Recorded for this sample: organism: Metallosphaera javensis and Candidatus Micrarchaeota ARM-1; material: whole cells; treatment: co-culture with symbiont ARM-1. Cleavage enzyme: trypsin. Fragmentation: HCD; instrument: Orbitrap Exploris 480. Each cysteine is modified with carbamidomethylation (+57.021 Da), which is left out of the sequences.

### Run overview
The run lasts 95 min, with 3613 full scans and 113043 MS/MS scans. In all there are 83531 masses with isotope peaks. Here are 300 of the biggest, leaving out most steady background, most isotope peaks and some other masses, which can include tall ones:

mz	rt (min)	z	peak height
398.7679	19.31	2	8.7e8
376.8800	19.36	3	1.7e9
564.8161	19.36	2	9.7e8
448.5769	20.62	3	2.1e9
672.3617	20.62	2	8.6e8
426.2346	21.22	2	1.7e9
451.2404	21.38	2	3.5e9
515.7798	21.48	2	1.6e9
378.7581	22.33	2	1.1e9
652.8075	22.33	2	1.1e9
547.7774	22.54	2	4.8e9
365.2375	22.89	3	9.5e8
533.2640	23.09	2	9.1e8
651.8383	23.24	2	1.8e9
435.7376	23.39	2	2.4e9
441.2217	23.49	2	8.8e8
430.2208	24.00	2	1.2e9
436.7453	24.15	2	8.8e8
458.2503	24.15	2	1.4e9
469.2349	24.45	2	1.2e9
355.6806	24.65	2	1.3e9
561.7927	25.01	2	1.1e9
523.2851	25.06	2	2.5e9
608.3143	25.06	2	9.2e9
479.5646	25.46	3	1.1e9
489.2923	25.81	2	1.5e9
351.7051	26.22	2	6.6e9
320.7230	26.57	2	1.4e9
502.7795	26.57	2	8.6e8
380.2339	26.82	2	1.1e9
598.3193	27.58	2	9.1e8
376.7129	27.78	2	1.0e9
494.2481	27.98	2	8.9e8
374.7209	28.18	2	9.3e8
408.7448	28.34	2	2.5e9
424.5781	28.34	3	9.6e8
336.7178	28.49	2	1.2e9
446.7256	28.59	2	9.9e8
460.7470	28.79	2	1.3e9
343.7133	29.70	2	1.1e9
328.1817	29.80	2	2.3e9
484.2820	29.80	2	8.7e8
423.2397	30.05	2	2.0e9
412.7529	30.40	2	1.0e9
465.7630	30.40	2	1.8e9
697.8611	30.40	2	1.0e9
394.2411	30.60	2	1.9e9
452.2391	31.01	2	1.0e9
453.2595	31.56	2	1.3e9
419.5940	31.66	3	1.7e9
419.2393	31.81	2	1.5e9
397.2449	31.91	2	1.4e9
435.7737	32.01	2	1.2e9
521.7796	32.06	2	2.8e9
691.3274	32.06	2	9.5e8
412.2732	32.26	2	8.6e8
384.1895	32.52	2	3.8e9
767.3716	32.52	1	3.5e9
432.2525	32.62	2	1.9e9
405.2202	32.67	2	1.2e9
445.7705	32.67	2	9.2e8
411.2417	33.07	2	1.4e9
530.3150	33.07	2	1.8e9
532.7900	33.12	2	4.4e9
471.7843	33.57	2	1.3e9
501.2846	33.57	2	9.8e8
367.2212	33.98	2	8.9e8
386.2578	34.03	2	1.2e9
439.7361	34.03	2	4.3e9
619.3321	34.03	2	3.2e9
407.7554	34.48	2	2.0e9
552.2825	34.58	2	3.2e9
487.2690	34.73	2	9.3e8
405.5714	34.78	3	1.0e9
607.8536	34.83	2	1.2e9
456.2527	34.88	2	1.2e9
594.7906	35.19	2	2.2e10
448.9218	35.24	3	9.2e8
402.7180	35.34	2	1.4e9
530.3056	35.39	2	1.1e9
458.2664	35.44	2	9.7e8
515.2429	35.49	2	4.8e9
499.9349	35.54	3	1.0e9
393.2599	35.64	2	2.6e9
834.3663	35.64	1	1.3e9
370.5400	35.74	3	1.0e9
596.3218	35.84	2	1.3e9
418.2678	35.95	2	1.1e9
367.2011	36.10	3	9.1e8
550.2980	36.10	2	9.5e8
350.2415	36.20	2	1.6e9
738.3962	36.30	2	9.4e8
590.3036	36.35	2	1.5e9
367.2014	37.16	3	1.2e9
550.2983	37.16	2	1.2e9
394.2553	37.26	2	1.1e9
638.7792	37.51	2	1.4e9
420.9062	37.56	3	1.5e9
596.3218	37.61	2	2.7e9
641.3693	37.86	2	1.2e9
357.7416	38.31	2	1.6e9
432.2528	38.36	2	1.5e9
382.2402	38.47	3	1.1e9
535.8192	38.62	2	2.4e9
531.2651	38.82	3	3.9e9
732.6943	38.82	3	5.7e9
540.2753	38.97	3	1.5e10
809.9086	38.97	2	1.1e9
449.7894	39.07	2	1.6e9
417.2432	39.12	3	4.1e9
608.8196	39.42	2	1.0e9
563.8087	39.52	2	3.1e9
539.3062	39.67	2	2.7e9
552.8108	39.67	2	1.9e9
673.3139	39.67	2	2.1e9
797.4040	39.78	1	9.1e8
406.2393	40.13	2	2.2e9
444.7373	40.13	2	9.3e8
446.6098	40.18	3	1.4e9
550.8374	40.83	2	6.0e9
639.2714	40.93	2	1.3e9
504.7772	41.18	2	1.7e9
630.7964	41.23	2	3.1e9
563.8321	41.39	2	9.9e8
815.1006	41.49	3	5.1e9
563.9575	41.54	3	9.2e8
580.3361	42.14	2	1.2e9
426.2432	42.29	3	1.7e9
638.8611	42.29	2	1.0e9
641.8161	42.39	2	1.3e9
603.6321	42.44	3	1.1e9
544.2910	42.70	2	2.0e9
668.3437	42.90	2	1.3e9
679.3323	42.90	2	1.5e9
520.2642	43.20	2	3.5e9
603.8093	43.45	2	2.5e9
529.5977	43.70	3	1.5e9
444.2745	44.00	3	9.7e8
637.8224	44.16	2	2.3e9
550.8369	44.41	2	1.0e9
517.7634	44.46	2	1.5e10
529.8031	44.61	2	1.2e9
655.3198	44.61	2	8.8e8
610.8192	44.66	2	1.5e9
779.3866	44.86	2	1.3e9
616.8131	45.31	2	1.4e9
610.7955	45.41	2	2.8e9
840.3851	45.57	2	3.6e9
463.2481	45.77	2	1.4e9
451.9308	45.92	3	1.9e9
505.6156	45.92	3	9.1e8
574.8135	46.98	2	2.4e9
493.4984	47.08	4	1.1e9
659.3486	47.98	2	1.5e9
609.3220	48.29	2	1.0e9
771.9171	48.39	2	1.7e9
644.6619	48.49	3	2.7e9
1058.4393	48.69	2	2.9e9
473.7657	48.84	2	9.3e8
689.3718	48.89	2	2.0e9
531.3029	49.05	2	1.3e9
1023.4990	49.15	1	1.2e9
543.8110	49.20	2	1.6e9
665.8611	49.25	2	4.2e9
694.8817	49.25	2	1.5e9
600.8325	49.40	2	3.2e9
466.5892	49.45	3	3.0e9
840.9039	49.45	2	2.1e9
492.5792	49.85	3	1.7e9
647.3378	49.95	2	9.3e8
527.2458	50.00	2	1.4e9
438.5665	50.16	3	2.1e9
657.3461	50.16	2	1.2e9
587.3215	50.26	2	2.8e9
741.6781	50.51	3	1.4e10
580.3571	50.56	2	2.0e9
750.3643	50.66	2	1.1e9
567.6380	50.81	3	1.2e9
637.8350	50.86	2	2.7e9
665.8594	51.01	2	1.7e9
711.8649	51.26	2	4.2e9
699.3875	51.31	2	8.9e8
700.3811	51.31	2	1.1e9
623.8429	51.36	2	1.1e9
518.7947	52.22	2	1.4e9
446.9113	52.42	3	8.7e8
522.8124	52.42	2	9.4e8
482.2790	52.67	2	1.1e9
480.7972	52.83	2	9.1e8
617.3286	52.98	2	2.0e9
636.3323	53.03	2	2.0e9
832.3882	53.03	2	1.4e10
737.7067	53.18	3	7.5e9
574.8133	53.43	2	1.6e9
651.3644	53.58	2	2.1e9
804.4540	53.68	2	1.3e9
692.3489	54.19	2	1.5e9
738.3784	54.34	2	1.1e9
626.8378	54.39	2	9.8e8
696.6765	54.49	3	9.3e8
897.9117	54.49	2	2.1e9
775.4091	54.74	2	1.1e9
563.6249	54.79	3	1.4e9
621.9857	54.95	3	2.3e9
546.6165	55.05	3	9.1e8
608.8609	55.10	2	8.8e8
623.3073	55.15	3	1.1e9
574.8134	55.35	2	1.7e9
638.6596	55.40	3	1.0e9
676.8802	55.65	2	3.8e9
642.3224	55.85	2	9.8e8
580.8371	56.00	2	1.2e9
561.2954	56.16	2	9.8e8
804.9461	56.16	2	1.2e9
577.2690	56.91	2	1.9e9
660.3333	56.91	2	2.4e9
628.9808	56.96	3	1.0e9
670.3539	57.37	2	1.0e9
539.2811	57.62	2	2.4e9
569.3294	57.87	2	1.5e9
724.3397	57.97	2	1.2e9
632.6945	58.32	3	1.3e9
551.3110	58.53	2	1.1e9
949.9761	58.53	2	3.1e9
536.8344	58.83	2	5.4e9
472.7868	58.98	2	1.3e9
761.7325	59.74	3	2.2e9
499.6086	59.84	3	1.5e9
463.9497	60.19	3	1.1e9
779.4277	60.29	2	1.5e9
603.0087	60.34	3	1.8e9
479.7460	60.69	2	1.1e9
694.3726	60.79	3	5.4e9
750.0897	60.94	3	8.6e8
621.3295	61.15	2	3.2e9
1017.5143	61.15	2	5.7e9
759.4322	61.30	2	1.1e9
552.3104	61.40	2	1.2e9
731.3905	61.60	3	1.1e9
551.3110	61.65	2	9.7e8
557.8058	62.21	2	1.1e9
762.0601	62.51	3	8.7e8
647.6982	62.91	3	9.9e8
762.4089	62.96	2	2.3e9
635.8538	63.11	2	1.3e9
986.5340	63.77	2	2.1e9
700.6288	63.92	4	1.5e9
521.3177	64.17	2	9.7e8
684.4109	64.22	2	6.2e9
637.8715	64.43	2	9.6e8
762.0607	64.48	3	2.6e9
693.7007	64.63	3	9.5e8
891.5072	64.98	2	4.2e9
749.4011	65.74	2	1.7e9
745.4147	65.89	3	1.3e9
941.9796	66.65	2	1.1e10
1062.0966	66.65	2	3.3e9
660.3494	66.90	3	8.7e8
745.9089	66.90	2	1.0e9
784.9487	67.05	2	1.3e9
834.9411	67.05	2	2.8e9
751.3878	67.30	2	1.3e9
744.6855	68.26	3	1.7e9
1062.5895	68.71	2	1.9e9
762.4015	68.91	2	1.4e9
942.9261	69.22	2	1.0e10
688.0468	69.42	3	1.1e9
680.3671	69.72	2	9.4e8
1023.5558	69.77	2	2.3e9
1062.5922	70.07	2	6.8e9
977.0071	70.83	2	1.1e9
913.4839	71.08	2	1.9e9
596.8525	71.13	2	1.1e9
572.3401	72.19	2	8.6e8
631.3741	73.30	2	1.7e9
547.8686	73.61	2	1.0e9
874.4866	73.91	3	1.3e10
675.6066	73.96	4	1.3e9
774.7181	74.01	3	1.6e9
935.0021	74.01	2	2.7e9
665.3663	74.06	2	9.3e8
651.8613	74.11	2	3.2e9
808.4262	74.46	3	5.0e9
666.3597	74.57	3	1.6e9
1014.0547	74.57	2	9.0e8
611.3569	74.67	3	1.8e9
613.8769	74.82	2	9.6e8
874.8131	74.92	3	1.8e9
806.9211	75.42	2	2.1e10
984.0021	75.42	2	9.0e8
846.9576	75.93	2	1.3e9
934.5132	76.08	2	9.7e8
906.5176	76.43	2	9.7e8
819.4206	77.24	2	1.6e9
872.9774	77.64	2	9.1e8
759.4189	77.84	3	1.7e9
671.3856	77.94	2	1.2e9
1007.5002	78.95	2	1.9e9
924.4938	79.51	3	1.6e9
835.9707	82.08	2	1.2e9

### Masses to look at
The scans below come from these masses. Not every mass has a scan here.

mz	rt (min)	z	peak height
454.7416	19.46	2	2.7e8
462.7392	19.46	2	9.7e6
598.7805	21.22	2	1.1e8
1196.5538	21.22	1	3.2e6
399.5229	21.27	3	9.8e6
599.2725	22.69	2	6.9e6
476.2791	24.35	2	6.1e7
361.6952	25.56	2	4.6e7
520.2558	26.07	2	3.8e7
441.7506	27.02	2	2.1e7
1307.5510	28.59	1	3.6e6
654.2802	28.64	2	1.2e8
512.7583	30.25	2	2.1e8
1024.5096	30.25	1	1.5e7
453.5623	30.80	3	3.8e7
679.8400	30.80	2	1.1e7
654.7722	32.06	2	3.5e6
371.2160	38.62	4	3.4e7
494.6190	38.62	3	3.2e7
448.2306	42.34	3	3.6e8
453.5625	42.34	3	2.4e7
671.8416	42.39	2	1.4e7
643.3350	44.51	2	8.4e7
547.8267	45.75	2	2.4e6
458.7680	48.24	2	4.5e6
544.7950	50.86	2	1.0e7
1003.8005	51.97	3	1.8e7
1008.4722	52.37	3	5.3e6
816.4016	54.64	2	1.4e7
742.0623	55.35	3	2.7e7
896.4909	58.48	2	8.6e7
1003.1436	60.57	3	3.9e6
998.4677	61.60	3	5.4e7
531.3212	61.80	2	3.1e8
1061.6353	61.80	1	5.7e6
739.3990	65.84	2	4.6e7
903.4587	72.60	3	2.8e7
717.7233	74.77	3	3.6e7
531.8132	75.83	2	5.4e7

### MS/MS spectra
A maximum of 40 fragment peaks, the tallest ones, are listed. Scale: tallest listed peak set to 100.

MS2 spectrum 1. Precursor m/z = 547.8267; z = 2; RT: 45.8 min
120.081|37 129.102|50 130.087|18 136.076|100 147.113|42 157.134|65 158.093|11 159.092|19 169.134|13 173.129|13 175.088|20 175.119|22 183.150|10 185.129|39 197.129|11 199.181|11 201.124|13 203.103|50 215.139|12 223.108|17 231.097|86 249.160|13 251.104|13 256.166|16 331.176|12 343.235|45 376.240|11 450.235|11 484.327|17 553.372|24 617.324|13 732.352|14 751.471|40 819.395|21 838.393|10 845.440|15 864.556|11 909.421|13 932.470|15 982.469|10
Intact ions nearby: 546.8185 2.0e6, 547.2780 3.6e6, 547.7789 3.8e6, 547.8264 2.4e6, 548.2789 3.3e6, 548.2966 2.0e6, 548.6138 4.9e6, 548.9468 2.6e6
Shortlist: {"TELPTPIPVK": "99%"}
Interpreted peaks: y1-H2O = 129.102, y1-NH3 = 130.087, y1 = 147.113, a2 = 203.103, b2 = 231.097, y3 = 343.235, y7++ = 376.240, y5 = 553.372, y7 = 751.471, y8 = 864.556

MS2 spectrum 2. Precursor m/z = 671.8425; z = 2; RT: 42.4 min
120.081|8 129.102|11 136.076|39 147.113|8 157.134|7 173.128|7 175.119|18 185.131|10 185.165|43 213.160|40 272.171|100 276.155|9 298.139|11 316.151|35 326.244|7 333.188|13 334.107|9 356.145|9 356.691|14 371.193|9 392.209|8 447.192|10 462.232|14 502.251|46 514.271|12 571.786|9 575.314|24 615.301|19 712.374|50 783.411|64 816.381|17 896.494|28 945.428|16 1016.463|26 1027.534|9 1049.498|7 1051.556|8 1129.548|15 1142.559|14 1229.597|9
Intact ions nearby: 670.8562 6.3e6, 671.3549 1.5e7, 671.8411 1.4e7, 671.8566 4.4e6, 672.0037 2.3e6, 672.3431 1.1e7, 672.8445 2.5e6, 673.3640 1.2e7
Shortlist: {"LSDMLAHLESAR": "99%"}
Interpreted peaks: a2 = 173.128, y1 = 175.119, b3-H2O = 298.139, b3 = 316.151, y3 = 333.188, internal-SDM = 334.107, y6++ = 356.691, y7++ = 392.209, b4 = 447.192, y4 = 462.232, y9++ = 514.271, y10++ = 571.786, y5 = 575.314, y11++ = 615.301, y6 = 712.374, y7 = 783.411, y8 = 896.494, y9 = 1027.534, y10 = 1142.559, y11 = 1229.597

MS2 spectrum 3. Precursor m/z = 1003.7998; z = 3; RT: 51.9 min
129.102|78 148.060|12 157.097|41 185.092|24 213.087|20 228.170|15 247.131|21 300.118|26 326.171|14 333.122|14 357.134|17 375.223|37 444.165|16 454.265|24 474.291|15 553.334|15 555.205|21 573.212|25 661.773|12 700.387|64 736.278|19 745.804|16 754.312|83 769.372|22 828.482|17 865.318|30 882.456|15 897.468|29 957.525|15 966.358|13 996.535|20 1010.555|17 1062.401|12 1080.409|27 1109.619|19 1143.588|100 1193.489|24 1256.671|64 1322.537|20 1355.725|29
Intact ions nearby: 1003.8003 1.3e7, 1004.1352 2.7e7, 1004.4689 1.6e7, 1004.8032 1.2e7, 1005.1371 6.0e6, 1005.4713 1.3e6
Shortlist: {"SPDGSEYETNLENAM[+15.9949]VIGEEKPEVKVE": "85%", "PSDGSEYETNLENAM[+15.9949]VIGEEKPEVKVE": "15%"}
The order of two neighbouring residues is in doubt.
Interpreted peaks for the leading candidate: y1 = 148.060, a2 = 157.097, b2 = 185.092, internal-PD = 213.087, internal-VK = 228.170, y2 = 247.131, b3 = 300.118, internal-PEV = 326.171, internal-NAM[+15.9949] = 333.122, y3 = 375.223, internal-KPEV = 454.265, y4 = 474.291, internal-PEVKV = 553.334, b6-H2O = 555.205, b6 = 573.212, y6 = 700.387, b7 = 736.278, y7 = 828.482, b8 = 865.318, y8 = 957.525, b9 = 966.358, b10-H2O = 1062.401, b10 = 1080.409, y10 = 1143.588, b11 = 1193.489, y11 = 1256.671, b12 = 1322.537

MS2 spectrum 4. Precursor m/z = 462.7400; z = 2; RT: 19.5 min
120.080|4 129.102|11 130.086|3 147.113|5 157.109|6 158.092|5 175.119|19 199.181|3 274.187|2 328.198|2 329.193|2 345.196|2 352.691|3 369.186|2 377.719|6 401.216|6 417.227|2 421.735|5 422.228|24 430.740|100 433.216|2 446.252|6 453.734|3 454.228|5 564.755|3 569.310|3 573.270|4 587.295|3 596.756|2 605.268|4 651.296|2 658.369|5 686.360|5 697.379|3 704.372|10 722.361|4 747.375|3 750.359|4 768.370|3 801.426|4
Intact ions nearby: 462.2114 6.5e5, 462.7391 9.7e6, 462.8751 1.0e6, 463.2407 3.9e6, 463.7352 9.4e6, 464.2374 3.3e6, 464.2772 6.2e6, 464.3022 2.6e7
Shortlist: {"RPM[+15.9949]YSVR": "99%"}
Interpreted peaks: y1-H2O = 157.109, y1-NH3 = 158.092, y1 = 175.119, y2 = 274.187, parent-CH4SO++ = 430.740, parent-H2O++ = 453.734, parent-NH3++ = 454.228, b5-CH4SO = 587.295, b5 = 651.296, b6-CH4SO = 686.360, y6-CH4SO = 704.372, a6 = 722.361, b6 = 750.359, y6 = 768.370

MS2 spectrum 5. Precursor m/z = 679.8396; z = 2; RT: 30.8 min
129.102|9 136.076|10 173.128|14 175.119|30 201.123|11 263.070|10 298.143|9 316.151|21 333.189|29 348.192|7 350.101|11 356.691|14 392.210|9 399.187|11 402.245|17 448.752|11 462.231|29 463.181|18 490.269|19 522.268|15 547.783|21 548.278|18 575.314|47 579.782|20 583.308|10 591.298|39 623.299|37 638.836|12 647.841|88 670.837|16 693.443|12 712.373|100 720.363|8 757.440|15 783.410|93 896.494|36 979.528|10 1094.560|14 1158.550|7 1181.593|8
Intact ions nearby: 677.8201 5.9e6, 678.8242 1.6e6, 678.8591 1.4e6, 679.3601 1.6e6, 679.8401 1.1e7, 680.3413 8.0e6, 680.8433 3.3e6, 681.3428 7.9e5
Compared with scan 2, the neutral mass is about 15.99 Da heavier. Shared peaks include that scan's y3, y4, y5, y6, y6++, y7, y7++ and y8. Moved by the same mass, divided by the ion's charge: that scan's b4 to 463.181, y9++ to 522.268, y10 to 1158.550, y10++ to 579.782, y11++ to 623.299.
Shortlist: {"LSDM[+15.9949]LAHLESAR": "99%"}
Interpreted peaks: a2 = 173.128, y1 = 175.119, b2 = 201.123, internal-DM[+15.9949] = 263.070, b3-H2O = 298.143, b3 = 316.151, y3 = 333.189, internal-SDM[+15.9949] = 350.101, y6++ = 356.691, y7++ = 392.210, b4-CH4SO = 399.187, y8++ = 448.752, y4 = 462.231, b4 = 463.181, y9-CH4SO++ = 490.269, y9++ = 522.268, y10-CH4SO++ = 547.783, y5 = 575.314, y10++ = 579.782, b6-CH4SO = 583.308, y11-CH4SO++ = 591.298, y11++ = 623.299, parent-CH4SO++ = 647.841, parent-H2O++ = 670.837, y6 = 712.373, b7-CH4SO = 720.363, y7 = 783.410, y8 = 896.494, y9-CH4SO = 979.528, y10-CH4SO = 1094.560, y10 = 1158.550, y11-CH4SO = 1181.593

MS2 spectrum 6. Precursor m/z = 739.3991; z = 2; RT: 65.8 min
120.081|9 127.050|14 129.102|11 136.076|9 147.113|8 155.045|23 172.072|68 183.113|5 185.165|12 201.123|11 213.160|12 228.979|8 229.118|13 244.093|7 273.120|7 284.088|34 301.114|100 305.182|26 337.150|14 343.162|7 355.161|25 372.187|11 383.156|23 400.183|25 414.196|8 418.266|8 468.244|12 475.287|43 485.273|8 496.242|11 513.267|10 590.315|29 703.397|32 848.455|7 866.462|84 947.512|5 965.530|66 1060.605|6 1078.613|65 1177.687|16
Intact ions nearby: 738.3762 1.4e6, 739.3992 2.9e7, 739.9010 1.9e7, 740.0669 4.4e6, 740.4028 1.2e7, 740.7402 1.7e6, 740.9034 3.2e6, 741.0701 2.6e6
Shortlist: {"GNEVLVYLDGLGTK": "99%"}
Interpreted peaks: y1-H2O = 129.102, imm Y = 136.076, y1 = 147.113, b2-NH3 = 155.045, b2 = 172.072, internal-VL-CO = 185.165, internal-EV-CO = 201.123, internal-VL = 213.160, internal-EV = 229.118, internal-NE = 244.093, a3 = 273.120, b3-NH3 = 284.088, b3 = 301.114, y3 = 305.182, internal-NEV = 343.162, a4 = 372.187, b4-NH3 = 383.156, b4 = 400.183, y4 = 418.266, y5 = 475.287, a5 = 485.273, b5-NH3 = 496.242, b5 = 513.267, y6 = 590.315, y7 = 703.397, y8-H2O = 848.455, y8 = 866.462, y9-H2O = 947.512, y9 = 965.530, y10-H2O = 1060.605, y10 = 1078.613, y11 = 1177.687

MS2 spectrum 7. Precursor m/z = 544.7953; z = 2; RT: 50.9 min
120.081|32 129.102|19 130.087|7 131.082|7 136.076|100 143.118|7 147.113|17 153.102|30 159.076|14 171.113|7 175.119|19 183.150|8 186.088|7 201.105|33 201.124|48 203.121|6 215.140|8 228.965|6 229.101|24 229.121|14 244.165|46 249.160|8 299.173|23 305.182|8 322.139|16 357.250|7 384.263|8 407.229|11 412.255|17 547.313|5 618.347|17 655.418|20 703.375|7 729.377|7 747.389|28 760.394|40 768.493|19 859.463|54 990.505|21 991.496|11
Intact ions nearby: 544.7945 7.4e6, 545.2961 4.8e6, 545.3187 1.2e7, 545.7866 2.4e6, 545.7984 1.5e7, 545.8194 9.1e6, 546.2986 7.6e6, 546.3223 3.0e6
Shortlist: {"DLIEAELSAK": "99%"}
Interpreted peaks: y1-H2O = 129.102, y1-NH3 = 130.087, y1 = 147.113, a2 = 201.124, b2 = 229.121, y3 = 305.182, y5 = 547.313, y6 = 618.347, y7-H2O = 729.377, y7 = 747.389

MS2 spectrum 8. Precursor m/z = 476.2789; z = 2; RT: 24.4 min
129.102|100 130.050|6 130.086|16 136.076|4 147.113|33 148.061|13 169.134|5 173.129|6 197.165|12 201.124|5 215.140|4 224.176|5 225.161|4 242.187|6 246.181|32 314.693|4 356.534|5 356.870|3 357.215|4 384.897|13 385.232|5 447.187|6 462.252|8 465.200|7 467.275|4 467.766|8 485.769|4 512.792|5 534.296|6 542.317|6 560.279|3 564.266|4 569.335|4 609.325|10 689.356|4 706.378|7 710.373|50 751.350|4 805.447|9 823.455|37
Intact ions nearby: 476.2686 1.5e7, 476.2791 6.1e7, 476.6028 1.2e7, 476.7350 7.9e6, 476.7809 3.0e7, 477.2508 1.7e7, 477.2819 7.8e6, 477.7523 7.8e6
Shortlist: {"KLTFSEVK": "99%"}
Interpreted peaks: y1-H2O = 129.102, y1-NH3 = 130.086, y1 = 147.113, internal-LT = 215.140, b2-H2O = 224.176, b2-NH3 = 225.161, b2 = 242.187, y2 = 246.181, y3-H2O = 357.215, y4 = 462.252, internal-TFSE = 465.200, parent-H2O++ = 467.275, parent-NH3++ = 467.766, y5 = 609.325, b6-NH3 = 689.356, b6 = 706.378, y6 = 710.373, b7 = 805.447, y7 = 823.455

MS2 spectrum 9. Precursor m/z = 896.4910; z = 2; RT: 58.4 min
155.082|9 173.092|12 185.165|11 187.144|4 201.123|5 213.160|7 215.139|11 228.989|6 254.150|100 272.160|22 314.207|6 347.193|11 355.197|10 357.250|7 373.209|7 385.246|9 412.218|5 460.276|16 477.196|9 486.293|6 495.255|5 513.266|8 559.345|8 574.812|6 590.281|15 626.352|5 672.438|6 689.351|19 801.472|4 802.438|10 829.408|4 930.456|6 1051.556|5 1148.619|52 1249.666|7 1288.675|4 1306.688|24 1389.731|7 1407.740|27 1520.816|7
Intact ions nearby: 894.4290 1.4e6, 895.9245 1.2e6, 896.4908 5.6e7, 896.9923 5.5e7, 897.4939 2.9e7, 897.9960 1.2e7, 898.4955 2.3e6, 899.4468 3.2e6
Shortlist: {"ATVITGTPSYELVIAEK": "99%"}
Interpreted peaks: b2-H2O = 155.082, b2 = 173.092, internal-VI-CO = 185.165, internal-IT-CO = 187.144, internal-TV = 201.123, internal-VI = 213.160, internal-IT = 215.139, b3-H2O = 254.150, b3 = 272.160, internal-TVI = 314.207, y3 = 347.193, a4 = 357.250, internal-ITGT = 373.209, b4 = 385.246, y4 = 460.276, internal-PSYE = 477.196, b5 = 486.293, y5 = 559.345, y10++ = 574.812, internal-PSYEL = 590.281, b7-H2O = 626.352, internal-PSYELV = 689.351, y7 = 801.472, y10 = 1148.619, y11 = 1249.666, y12-H2O = 1288.675, y12 = 1306.688, y13-H2O = 1389.731, y13 = 1407.740, y14 = 1520.816

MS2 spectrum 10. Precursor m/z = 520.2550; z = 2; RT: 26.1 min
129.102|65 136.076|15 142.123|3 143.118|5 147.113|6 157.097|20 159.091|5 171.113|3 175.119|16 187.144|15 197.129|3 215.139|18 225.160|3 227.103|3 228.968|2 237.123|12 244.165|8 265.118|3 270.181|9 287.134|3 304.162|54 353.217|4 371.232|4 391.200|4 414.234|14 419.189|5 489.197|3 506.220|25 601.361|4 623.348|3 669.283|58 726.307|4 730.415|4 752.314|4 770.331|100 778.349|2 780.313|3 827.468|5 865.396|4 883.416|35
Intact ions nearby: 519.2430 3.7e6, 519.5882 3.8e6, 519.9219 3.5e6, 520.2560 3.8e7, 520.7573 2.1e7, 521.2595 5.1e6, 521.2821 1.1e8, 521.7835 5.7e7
Shortlist: {"GVITYSDER": "99%"}
Interpreted peaks: a2 = 129.102, imm Y = 136.076, b2 = 157.097, y1 = 175.119, internal-IT-CO = 187.144, internal-IT-H2O = 197.129, internal-IT = 215.139, internal-TY-CO = 237.123, internal-TY = 265.118, b3 = 270.181, y2-NH3 = 287.134, y2 = 304.162, b4-H2O = 353.217, b4 = 371.232, y3 = 419.189, y4-NH3 = 489.197, y4 = 506.220, y5 = 669.283, y6-H2O = 752.314, y6 = 770.331, b8 = 865.396, y7 = 883.416

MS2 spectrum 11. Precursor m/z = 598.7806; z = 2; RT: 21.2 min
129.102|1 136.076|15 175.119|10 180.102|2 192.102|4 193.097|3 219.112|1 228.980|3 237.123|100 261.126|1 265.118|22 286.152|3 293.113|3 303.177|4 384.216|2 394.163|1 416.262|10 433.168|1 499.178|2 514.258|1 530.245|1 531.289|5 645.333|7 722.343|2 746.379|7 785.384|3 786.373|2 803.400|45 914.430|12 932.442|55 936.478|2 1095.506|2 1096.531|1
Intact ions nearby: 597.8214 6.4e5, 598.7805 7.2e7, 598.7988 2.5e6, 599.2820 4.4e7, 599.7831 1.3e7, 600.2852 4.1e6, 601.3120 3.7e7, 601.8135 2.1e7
Shortlist: {"TYEGTNDIQR": "99%"}
Interpreted peaks: imm Y = 136.076, y1 = 175.119, a2 = 237.123, b2 = 265.118, y2-NH3 = 286.152, internal-YE = 293.113, y2 = 303.177, b3 = 394.163, y3 = 416.262, b4-H2O = 433.168, y4-NH3 = 514.258, y4 = 531.289, y5 = 645.333, y6 = 746.379, y7-H2O = 785.384, y7-NH3 = 786.373, y7 = 803.400, y8-H2O = 914.430, y8 = 932.442, y9 = 1095.506

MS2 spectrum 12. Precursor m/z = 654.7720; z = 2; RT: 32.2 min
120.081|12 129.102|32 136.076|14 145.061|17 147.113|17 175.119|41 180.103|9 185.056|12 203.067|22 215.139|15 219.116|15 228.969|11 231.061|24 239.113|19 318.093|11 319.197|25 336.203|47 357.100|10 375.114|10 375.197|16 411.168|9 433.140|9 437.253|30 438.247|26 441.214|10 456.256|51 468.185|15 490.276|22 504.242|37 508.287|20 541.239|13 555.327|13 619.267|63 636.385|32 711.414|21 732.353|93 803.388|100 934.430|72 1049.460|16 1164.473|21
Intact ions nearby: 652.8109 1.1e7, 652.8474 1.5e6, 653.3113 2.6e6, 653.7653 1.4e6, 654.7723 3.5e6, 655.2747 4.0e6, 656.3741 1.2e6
Shortlist: {"GSN[+0.9840]DMALDEAER": "99%"}
Interpreted peaks: b2 = 145.061, y1 = 175.119, internal-SN[+0.9840]-H2O = 185.056, internal-SN[+0.9840] = 203.067, internal-N[+0.9840]D = 231.061, internal-SN[+0.9840]D = 318.093, b4-H2O = 357.100, b4 = 375.114, y3 = 375.197, internal-N[+0.9840]DMA = 433.140, y4 = 504.242, y5 = 619.267, y6 = 732.353, y7 = 803.388, y8 = 934.430, y9 = 1049.460, y10 = 1164.473

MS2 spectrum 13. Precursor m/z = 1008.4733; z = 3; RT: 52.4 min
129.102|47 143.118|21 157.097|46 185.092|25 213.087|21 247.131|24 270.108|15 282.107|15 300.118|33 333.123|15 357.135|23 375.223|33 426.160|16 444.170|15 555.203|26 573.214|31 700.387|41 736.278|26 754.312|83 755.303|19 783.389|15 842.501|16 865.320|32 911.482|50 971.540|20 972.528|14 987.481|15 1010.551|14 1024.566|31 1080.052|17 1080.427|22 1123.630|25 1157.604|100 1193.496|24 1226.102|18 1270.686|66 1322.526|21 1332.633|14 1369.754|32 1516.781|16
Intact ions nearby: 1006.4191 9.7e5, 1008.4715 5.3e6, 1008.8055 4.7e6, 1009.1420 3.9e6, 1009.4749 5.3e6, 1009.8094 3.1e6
Against scan 3, the neutral mass is about 14.02 Da heavier. The peaks in common include that scan's b6, b7, b8, b11, b12, y2, y3 and y6. Shifted by that mass: that scan's y7 to 842.501, y8 to 971.540, y10 to 1157.604, y11 to 1270.686.
Shortlist: {"SPDGSEYETNLENAM[+15.9949]VIGEEK[+14.0157]PEVKVE": "85%"}
Interpreted peaks: a2 = 157.097, b2 = 185.092, internal-PD = 213.087, y2 = 247.131, internal-PDG = 270.108, b3-H2O = 282.107, b3 = 300.118, internal-NAM[+15.9949] = 333.123, y3 = 375.223, b5-H2O = 426.160, b5 = 444.170, b6-H2O = 555.203, b6 = 573.214, y6 = 700.387, b7 = 736.278, y7 = 842.501, b8 = 865.320, y8 = 971.540, y19++ = 1080.052, y10 = 1157.604, b11 = 1193.496, y21++ = 1226.102, y11 = 1270.686, b12 = 1322.526, y12 = 1369.754, y13 = 1516.781

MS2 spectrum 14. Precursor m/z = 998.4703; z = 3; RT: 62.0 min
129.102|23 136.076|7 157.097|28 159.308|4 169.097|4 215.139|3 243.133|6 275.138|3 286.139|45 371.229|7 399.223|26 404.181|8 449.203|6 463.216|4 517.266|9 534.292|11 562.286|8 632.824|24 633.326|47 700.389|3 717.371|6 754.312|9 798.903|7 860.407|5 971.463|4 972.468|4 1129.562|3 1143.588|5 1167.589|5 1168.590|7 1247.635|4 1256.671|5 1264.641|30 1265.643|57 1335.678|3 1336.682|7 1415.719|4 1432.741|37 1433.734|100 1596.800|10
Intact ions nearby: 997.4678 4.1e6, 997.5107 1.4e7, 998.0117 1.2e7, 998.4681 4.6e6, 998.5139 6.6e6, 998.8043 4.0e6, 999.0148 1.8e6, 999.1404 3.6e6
Relative to scan 3, the neutral mass is about 15.99 Da lighter. Recurring here: that scan's y6, y10 and y11.
Shortlist: {"SPDGSEYETNLENAMVIGEEKPEVKVE": "60%"}
Interpreted peaks: imm Y = 136.076, a2 = 157.097, y6 = 700.389, y20++ = 1129.562, y10 = 1143.588, y11 = 1256.671
Another precursor seems to contribute: GVELYPAPPVSEYSSLTGK (2+), giving b3 = 286.139, b4 = 399.223, b5 = 562.286, y9 = 971.463, y11 = 1167.589, y12 = 1264.641, y13 = 1335.678, y14 = 1432.741

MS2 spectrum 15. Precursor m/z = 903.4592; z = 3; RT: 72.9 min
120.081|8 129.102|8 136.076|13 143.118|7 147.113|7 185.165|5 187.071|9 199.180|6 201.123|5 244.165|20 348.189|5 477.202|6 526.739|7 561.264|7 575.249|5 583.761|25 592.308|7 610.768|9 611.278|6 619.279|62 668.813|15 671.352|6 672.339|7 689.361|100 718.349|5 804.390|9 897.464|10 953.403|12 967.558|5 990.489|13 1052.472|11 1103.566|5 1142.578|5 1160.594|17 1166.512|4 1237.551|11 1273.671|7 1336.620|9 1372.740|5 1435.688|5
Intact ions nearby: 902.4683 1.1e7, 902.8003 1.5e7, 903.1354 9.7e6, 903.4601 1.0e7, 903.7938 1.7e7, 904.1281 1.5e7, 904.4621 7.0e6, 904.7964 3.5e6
Shortlist: no confident match

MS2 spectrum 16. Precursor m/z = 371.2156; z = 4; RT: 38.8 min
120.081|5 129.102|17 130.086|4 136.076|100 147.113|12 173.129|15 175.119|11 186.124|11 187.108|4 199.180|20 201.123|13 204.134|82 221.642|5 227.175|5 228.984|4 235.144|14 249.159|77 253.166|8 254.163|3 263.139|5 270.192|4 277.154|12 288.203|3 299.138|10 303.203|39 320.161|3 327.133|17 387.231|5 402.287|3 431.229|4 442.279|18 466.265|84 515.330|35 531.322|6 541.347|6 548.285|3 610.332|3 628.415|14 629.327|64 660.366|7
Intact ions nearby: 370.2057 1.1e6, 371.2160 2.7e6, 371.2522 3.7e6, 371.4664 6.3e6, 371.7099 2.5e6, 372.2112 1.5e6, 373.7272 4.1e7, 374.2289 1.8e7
Shortlist: {"IRPQDVLEEVKR": "90%"}
Interpreted peaks: y1 = 175.119, b2-NH3 = 253.166, b2 = 270.192, y6++ = 387.231, y3 = 402.287, y4 = 531.322, b5 = 610.332, y5 = 660.366

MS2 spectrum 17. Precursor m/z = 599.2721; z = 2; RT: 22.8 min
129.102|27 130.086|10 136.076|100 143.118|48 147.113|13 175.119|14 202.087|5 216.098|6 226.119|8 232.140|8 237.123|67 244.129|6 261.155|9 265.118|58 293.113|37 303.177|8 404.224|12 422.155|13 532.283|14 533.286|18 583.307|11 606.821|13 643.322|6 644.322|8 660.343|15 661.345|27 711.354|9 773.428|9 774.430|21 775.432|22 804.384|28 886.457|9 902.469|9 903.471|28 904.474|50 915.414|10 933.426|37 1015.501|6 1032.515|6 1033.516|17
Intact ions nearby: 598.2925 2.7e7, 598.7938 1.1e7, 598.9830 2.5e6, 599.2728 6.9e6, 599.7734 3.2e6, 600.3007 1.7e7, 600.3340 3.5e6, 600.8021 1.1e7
Against scan 11, the neutral mass is about 0.98 Da heavier. The peaks in common include that scan's b2, y1 and y2. Moved by the same mass: scan 11's y7 to 804.384, y8 to 933.426.
Shortlist: {"TYEGTN[+0.9840]DIQR": "60%"}
Interpreted peaks: imm Y = 136.076, y1 = 175.119, a2 = 237.123, b2 = 265.118, y2 = 303.177, y7 = 804.384, y8-H2O = 915.414, y8 = 933.426

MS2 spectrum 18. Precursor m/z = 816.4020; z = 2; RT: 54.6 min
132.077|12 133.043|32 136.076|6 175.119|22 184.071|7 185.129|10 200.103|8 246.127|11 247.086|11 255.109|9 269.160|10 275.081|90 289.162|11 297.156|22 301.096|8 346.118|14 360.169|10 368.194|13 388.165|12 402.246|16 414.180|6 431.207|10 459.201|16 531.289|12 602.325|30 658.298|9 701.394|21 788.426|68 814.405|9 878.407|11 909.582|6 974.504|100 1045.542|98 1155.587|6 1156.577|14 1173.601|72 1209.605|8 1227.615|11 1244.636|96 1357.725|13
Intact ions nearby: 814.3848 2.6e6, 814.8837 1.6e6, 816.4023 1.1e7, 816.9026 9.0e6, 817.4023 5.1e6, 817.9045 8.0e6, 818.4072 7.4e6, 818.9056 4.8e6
Shortlist: {"GGCIAQAWSVAELNR": "99%"}
Interpreted peaks: imm C(cam) = 133.043, y1 = 175.119, internal-IA = 185.129, internal-AQ = 200.103, a3 = 247.086, b3 = 275.081, y2 = 289.162, a4 = 360.169, b4 = 388.165, y3 = 402.246, a5 = 431.207, b5 = 459.201, y4 = 531.289, y5 = 602.325, b7 = 658.298, y6 = 701.394, y7 = 788.426, y8 = 974.504, y9 = 1045.542, y10-H2O = 1155.587, y10-NH3 = 1156.577, y10 = 1173.601, y11-NH3 = 1227.615, y11 = 1244.636, y12 = 1357.725

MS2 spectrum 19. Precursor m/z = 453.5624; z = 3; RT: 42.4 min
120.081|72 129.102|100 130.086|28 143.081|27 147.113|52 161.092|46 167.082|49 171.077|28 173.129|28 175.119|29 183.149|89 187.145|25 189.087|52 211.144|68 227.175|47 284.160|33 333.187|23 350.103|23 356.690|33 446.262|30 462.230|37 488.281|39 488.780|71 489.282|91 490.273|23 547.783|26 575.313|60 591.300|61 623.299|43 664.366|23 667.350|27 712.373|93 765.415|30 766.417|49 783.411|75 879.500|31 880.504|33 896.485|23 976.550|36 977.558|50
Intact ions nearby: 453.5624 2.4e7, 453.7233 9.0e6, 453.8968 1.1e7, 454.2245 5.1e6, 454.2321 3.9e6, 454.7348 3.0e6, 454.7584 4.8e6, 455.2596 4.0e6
Same neutral mass as scan 5, at another charge, but 12 min later. Recurring here: scan 5's y1, y3, y4, y5, y6, y6++, y7 and y11++.
Shortlist: {"LSDM[+15.9949]LAHLESAR": "99%"}
Interpreted peaks: a2 = 173.129, y1 = 175.119, y3 = 333.187, internal-SDM[+15.9949] = 350.103, y6++ = 356.690, y4 = 462.230, y5 = 575.313, y11-CH4SO++ = 591.300, y11++ = 623.299, y6 = 712.373, y7 = 783.411

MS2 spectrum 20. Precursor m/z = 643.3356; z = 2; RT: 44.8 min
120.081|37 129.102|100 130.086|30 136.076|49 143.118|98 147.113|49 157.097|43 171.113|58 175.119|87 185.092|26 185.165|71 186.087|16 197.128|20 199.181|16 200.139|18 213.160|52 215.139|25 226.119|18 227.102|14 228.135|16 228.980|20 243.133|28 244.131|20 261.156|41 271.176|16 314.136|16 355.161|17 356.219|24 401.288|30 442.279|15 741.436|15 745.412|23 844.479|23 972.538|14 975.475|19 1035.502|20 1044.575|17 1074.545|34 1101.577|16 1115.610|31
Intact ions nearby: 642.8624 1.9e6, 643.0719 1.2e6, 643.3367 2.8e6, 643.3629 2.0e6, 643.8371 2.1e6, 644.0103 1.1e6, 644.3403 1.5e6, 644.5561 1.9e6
Shortlist: {"SPEQVEELLNK": "99%"}
Interpreted peaks: y1-H2O = 129.102, y1-NH3 = 130.086, y1 = 147.113, a2 = 157.097, b2 = 185.092, y2-NH3 = 244.131, y2 = 261.156, b3 = 314.136, internal-PEQ = 355.161, internal-ELL = 356.219, y6 = 745.412, y7 = 844.479, y8 = 972.538, y9 = 1101.577

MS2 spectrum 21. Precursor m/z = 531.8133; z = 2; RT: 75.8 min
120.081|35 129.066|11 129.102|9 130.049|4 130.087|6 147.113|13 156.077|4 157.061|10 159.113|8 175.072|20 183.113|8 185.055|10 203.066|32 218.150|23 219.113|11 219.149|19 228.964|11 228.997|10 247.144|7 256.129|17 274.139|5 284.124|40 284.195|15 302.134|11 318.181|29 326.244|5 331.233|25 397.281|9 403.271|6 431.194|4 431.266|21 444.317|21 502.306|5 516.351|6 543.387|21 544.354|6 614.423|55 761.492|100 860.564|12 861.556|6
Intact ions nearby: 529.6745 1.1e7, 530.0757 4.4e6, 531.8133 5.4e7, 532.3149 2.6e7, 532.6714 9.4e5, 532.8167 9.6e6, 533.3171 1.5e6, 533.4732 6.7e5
Shortlist: {"N[+0.9840]SVFAVLLAK": "98%"}
Interpreted peaks: imm F = 120.081, y1-H2O = 129.102, y1-NH3 = 130.087, y1 = 147.113, a2 = 175.072, b2-H2O = 185.055, b2 = 203.066, y2 = 218.150, internal-FA = 219.113, internal-VF-CO = 219.149, internal-VF = 247.144, a3 = 274.139, b3-H2O = 284.124, internal-AVL = 284.195, b3 = 302.134, internal-VFA = 318.181, internal-VLL = 326.244, y3 = 331.233, internal-AVLL = 397.281, b4-H2O = 431.194, internal-FAVL = 431.266, y4 = 444.317, y5 = 543.387, y6 = 614.423, y7 = 761.492, y8 = 860.564

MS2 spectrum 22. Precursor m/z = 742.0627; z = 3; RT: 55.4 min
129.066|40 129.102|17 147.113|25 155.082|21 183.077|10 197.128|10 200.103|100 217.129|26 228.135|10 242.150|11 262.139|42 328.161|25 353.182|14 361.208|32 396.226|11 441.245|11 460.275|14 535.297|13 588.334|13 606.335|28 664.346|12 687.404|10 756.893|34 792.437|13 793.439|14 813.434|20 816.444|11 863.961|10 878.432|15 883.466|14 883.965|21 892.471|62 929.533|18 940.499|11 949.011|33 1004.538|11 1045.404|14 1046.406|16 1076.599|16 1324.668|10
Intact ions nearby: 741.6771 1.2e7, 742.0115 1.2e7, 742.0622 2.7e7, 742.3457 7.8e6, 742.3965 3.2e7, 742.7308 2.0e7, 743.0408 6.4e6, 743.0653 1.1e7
Shortlist: {"GAAQLGTLGAGNHFLEVQVVDK": "99%"}
Interpreted peaks: b2 = 129.066, y1-H2O = 129.102, y1 = 147.113, b3 = 200.103, internal-VQ = 228.135, internal-QL = 242.150, y2 = 262.139, b4 = 328.161, y3 = 361.208, b5 = 441.245, y4 = 460.275, y5 = 588.334, y6 = 687.404, y14++ = 756.893, y15++ = 813.434, y7 = 816.444, y16++ = 863.961, y17-H2O++ = 883.466, y17-NH3++ = 883.965, y17++ = 892.471, y8 = 929.533, y18-NH3++ = 940.499, y18++ = 949.011, y9 = 1076.599

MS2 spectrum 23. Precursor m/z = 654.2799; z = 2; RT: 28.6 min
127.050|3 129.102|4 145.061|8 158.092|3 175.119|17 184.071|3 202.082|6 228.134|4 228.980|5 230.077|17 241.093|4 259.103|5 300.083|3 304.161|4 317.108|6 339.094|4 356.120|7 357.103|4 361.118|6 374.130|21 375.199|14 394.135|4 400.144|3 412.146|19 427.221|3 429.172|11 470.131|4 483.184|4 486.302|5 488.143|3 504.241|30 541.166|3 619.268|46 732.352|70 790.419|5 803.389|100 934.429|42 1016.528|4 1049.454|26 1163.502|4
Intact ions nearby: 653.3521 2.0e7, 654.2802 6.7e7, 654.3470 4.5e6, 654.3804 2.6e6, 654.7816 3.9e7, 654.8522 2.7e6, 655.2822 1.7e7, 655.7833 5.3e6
Against scan 12, the neutral mass is about 0.98 Da lighter. The peaks in common include scan 12's y1, y3, y4, y5, y6, y7, y8 and y9. Shifted by that mass: scan 12's b4 to 374.130, y10 to 1163.502.
Shortlist: {"GSNDMALDEAER": "99%"}
Interpreted peaks: b2-H2O = 127.050, b2 = 145.061, y1-NH3 = 158.092, y1 = 175.119, internal-SN-H2O = 184.071, internal-SN = 202.082, internal-ND = 230.077, b3-H2O = 241.093, b3 = 259.103, y2 = 304.161, internal-SND = 317.108, b4-H2O = 356.120, b4-NH3 = 357.103, internal-NDM = 361.118, b4 = 374.130, y3 = 375.199, b5-NH3 = 488.143, y4 = 504.241, y5 = 619.268, y6 = 732.352, y7 = 803.389, y8 = 934.429, y9 = 1049.454, y10 = 1163.502

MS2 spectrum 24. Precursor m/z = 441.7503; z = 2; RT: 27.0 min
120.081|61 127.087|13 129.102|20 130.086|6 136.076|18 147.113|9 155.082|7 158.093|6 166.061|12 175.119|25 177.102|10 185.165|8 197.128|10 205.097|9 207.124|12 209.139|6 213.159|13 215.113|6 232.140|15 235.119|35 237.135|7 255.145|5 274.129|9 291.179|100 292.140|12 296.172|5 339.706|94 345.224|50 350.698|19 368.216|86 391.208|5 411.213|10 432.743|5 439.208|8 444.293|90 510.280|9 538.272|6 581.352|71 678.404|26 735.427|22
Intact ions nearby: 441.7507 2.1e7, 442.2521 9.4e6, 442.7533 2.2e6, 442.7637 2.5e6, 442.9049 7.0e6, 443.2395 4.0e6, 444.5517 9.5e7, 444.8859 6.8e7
Shortlist: {"FGPHVLGR": "99%"}
Interpreted peaks: imm F = 120.081, internal-GP-CO = 127.087, internal-GP = 155.082, y1-NH3 = 158.093, y1 = 175.119, a2 = 177.102, internal-VL-CO = 185.165, b2 = 205.097, internal-PH-CO = 207.124, internal-HV-CO = 209.139, internal-VL = 213.159, y2-NH3 = 215.113, y2 = 232.140, internal-PH = 235.119, internal-HV = 237.135, y5++ = 291.179, internal-GPH = 292.140, y6++ = 339.706, y3 = 345.224, y7++ = 368.216, internal-GPHV = 391.208, a4 = 411.213, parent-H2O++ = 432.743, b4 = 439.208, y4 = 444.293, a5 = 510.280, b5 = 538.272, y5 = 581.352, y6 = 678.404, y7 = 735.427

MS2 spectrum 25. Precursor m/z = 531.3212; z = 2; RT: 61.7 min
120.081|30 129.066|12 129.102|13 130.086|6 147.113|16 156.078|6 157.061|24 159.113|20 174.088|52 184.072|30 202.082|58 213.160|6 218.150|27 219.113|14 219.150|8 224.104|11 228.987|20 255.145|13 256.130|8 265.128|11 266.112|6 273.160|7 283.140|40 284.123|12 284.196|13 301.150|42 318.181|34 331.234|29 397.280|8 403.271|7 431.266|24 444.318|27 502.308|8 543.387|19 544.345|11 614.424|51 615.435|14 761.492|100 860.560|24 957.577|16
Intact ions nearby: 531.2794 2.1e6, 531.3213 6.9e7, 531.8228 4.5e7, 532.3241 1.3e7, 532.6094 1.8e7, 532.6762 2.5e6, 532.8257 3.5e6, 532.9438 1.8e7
Compared with scan 21, the neutral mass is about 0.98 Da lighter. Recurring here: scan 21's y1, y2, y3, y4, y5, y6, y7 and y8. Shifted by that mass: that scan's b2 to 202.082, b3 to 301.150.
Shortlist: {"NSVFAVLLAK": "99%"}
Interpreted peaks: imm F = 120.081, y1-H2O = 129.102, y1-NH3 = 130.086, y1 = 147.113, a2 = 174.088, b2-H2O = 184.072, b2 = 202.082, internal-VL = 213.160, y2 = 218.150, internal-FA = 219.113, b3-H2O = 283.140, b3-NH3 = 284.123, internal-AVL = 284.196, b3 = 301.150, internal-VFA = 318.181, y3 = 331.234, internal-AVLL = 397.280, internal-FAVL = 431.266, y4 = 444.318, y5 = 543.387, y6 = 614.424, y7 = 761.492, y8 = 860.560

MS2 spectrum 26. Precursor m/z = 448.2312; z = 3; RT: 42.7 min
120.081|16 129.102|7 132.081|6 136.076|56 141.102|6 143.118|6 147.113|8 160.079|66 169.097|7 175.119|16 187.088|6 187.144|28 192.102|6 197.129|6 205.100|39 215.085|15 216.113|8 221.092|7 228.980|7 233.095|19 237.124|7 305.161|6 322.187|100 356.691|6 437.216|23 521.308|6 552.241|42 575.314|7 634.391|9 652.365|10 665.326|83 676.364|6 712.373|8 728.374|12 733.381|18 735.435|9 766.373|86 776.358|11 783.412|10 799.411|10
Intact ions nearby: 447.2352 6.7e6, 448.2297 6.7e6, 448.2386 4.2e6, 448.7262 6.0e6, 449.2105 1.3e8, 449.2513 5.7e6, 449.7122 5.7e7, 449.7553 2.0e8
The same neutral mass as scan 2, in a different charge state and at about the same time. Recurring here: that scan's y1, y5, y6, y6++ and y7.
Shortlist: {"LSDMLAHLESAR": "90%"}
Interpreted peaks: y1 = 175.119, y6++ = 356.691, y5 = 575.314, y6 = 712.373, y7 = 783.412

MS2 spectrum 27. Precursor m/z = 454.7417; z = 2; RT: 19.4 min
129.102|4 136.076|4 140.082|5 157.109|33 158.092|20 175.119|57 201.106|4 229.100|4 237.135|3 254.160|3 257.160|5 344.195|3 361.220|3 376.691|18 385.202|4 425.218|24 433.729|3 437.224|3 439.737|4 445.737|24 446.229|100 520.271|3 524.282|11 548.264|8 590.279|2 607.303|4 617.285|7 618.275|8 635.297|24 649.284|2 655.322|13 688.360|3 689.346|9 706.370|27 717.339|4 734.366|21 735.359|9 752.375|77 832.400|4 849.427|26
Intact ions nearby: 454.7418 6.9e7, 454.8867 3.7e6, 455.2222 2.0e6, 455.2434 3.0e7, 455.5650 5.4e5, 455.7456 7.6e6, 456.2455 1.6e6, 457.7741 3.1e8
Relative to scan 4, the neutral mass is about 16.00 Da lighter. Shared peaks include that scan's y1. Shifted by that mass: that scan's b5 to 635.297, b6 to 734.366, y6 to 752.375.
Shortlist: {"RPMYSVR": "99%"}
Interpreted peaks: imm Y = 136.076, y1-H2O = 157.109, y1-NH3 = 158.092, y1 = 175.119, internal-PM-CO = 201.106, internal-PM = 229.100, b2-NH3 = 237.135, b2 = 254.160, y2-NH3 = 257.160, y3-NH3 = 344.195, y3 = 361.220, y6++ = 376.691, b3 = 385.202, parent-H2O++ = 445.737, parent-NH3++ = 446.229, a4 = 520.271, y4 = 524.282, b4 = 548.264, a5 = 607.303, b5-H2O = 617.285, b5-NH3 = 618.275, b5 = 635.297, y5 = 655.322, a6 = 706.370, b6-NH3 = 717.339, b6 = 734.366, y6 = 752.375

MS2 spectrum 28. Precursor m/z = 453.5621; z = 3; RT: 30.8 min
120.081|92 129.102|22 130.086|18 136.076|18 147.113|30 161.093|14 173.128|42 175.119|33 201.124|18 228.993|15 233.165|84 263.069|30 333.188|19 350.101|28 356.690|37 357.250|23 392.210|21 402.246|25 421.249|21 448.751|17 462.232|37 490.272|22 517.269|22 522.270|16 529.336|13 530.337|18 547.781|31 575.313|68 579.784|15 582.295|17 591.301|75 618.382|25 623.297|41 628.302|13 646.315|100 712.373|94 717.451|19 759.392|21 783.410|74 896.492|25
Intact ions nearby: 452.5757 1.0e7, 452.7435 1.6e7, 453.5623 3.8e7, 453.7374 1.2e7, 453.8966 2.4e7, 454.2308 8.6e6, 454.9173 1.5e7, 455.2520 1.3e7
The same neutral mass as scan 5, in a different charge state and at about the same time. The peaks in common include that scan's y6++, y7, y7++, y8, y8++, y9++, y10++ and y11++.
Shortlist: {"LSDM[+15.9949]LAHLESAR": "99%"}
Interpreted peaks: a2 = 173.128, y1 = 175.119, b2 = 201.124, internal-DM[+15.9949] = 263.069, y3 = 333.188, internal-SDM[+15.9949] = 350.101, y6++ = 356.690, y7++ = 392.210, y8++ = 448.751, y4 = 462.232, y9-CH4SO++ = 490.272, y9++ = 522.270, y10-CH4SO++ = 547.781, y5 = 575.313, y10++ = 579.784, y11-CH4SO++ = 591.301, y11++ = 623.297, y6 = 712.373, y7 = 783.410, y8 = 896.492

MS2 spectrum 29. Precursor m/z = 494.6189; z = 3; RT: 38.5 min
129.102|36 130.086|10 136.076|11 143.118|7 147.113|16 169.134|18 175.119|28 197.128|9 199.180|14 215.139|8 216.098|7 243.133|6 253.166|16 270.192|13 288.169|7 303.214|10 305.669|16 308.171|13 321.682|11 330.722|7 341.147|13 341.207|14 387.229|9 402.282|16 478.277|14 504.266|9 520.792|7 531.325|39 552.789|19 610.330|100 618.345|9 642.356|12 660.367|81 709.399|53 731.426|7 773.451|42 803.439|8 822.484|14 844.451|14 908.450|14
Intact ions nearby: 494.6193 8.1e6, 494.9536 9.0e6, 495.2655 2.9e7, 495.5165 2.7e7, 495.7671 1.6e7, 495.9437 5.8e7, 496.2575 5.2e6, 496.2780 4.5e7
The same neutral mass as scan 16, in a different charge state and at about the same time. Recurring here: scan 16's b2, b5, y1, y3, y4, y5 and y6++.
Shortlist: {"IRPQDVLEEVKR": "99%"}
Interpreted peaks: y1 = 175.119, internal-LE-CO = 215.139, internal-LE = 243.133, b2-NH3 = 253.166, b2 = 270.192, y2 = 303.214, b5++ = 305.669, y5-H2O++ = 321.682, internal-PQD = 341.147, y6++ = 387.229, y3 = 402.282, b4-NH3 = 478.277, y4 = 531.325, b5 = 610.330, y5-H2O = 642.356, y5 = 660.367, b6 = 709.399, y6 = 773.451, b7 = 822.484

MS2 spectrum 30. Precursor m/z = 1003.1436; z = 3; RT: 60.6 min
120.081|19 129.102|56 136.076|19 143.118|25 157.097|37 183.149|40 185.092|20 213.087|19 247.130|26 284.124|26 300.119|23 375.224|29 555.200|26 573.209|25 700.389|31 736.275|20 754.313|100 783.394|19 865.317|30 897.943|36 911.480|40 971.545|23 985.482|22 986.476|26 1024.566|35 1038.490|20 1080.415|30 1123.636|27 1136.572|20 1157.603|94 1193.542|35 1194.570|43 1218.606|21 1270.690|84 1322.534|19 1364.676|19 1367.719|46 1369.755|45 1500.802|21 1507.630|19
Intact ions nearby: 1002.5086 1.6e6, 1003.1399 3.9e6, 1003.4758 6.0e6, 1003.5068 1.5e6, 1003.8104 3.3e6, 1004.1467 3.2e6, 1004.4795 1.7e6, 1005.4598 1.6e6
Relative to scan 13, this peptide measures about 15.99 Da lighter. Shared peaks include that scan's b12, y2, y3, y6, y8, y10, y11 and y12. Moved by the same mass: scan 13's y13 to 1500.802.
Shortlist: {"SPDGSEYETNLENAMVIGEEK[+14.0157]PEVKVE": "65%", "SPDGSEYETNLENAMVIGEE[+14.0157]KPEVKVE": "20%"}
Same sequence; the site is what is uncertain.
Interpreted peaks for the leading candidate: imm Y = 136.076, a2 = 157.097, b2 = 185.092, internal-PD = 213.087, y2 = 247.130, b3 = 300.119, y3 = 375.224, b6-H2O = 555.200, b6 = 573.209, y6 = 700.389, b7 = 736.275, b8 = 865.317, y8 = 971.545, b10 = 1080.415, y20++ = 1136.572, y10 = 1157.603, y11 = 1270.690, b12 = 1322.534, y12 = 1369.755, y13 = 1500.802, b14 = 1507.630

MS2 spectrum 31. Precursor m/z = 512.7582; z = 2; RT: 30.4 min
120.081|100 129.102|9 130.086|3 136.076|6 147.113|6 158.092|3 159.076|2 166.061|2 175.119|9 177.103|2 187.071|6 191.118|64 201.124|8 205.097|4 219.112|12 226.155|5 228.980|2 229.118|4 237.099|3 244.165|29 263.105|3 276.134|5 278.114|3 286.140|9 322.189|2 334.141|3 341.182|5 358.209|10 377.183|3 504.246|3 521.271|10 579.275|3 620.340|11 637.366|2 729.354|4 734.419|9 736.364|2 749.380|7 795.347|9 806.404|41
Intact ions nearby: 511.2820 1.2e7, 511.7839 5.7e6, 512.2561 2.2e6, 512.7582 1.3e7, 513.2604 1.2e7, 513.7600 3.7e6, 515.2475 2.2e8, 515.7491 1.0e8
Shortlist: {"AFGEVYNPK": "99%"}
Interpreted peaks: imm F = 120.081, y1-H2O = 129.102, y1-NH3 = 130.086, imm Y = 136.076, y1 = 147.113, internal-GE-CO = 159.076, internal-FG-CO = 177.103, internal-GE = 187.071, a2 = 191.118, internal-EV-CO = 201.124, internal-FG = 205.097, b2 = 219.112, y2-H2O = 226.155, internal-EV = 229.118, y2 = 244.165, b3 = 276.134, internal-YN = 278.114, internal-GEV = 286.140, internal-FGE = 334.141, y3-NH3 = 341.182, y3 = 358.209, internal-VYN = 377.183, b5 = 504.246, y4 = 521.271, y5 = 620.340, y6 = 749.380, y7 = 806.404

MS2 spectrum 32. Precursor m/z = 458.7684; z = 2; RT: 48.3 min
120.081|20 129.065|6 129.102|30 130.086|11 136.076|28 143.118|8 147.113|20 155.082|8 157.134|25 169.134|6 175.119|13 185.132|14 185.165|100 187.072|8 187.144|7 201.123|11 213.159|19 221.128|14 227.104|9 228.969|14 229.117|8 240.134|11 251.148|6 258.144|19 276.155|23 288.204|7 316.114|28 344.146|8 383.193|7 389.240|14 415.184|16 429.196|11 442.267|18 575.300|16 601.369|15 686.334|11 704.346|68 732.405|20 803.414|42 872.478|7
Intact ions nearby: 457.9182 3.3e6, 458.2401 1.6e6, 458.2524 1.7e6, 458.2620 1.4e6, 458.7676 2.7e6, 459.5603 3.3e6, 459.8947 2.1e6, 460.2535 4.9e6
Shortlist: {"ALMALEIR": "90%"}
Interpreted peaks: a2 = 157.134, y1 = 175.119, b2 = 185.132, y2 = 288.204, y5 = 601.369, y6 = 732.405

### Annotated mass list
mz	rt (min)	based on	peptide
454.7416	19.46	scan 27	RPMYSVR
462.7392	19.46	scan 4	RPM[+15.9949]YSVR
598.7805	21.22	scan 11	TYEGTNDIQR
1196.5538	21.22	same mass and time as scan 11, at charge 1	TYEGTNDIQR
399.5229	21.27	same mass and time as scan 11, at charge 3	TYEGTNDIQR
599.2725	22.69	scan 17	TYEGTN[+0.9840]DIQR (uncertain)
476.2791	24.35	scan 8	KLTFSEVK
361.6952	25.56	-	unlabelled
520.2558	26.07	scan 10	GVITYSDER
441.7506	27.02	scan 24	FGPHVLGR
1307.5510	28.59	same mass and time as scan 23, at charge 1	GSNDMALDEAER
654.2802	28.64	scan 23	GSNDMALDEAER
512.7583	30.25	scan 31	AFGEVYNPK
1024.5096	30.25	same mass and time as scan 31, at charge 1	AFGEVYNPK
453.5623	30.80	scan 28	LSDM[+15.9949]LAHLESAR
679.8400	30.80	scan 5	LSDM[+15.9949]LAHLESAR
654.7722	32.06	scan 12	GSN[+0.9840]DMALDEAER
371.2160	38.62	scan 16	IRPQDVLEEVKR
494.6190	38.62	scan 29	IRPQDVLEEVKR
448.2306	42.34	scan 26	LSDMLAHLESAR
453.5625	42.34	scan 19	LSDM[+15.9949]LAHLESAR
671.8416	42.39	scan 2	LSDMLAHLESAR
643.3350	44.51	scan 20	SPEQVEELLNK
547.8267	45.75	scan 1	TELPTPIPVK
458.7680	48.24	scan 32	ALMALEIR
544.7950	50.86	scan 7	DLIEAELSAK
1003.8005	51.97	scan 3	SPDGSEYETNLENAM[+15.9949]VIGEEKPEVKVE
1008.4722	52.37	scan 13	SPDGSEYETNLENAM[+15.9949]VIGEEK[+14.0157]PEVKVE
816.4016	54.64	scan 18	GGCIAQAWSVAELNR
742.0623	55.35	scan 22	GAAQLGTLGAGNHFLEVQVVDK
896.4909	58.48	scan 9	ATVITGTPSYELVIAEK
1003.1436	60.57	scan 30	SPDGSEYETNLENAMVIGEEK[+14.0157]PEVKVE (site uncertain)
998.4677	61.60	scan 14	SPDGSEYETNLENAMVIGEEKPEVKVE (uncertain)
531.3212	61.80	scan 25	NSVFAVLLAK
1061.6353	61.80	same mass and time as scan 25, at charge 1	NSVFAVLLAK
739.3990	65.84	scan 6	GNEVLVYLDGLGTK
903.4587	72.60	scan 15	unlabelled
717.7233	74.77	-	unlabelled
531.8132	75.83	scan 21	N[+0.9840]SVFAVLLAK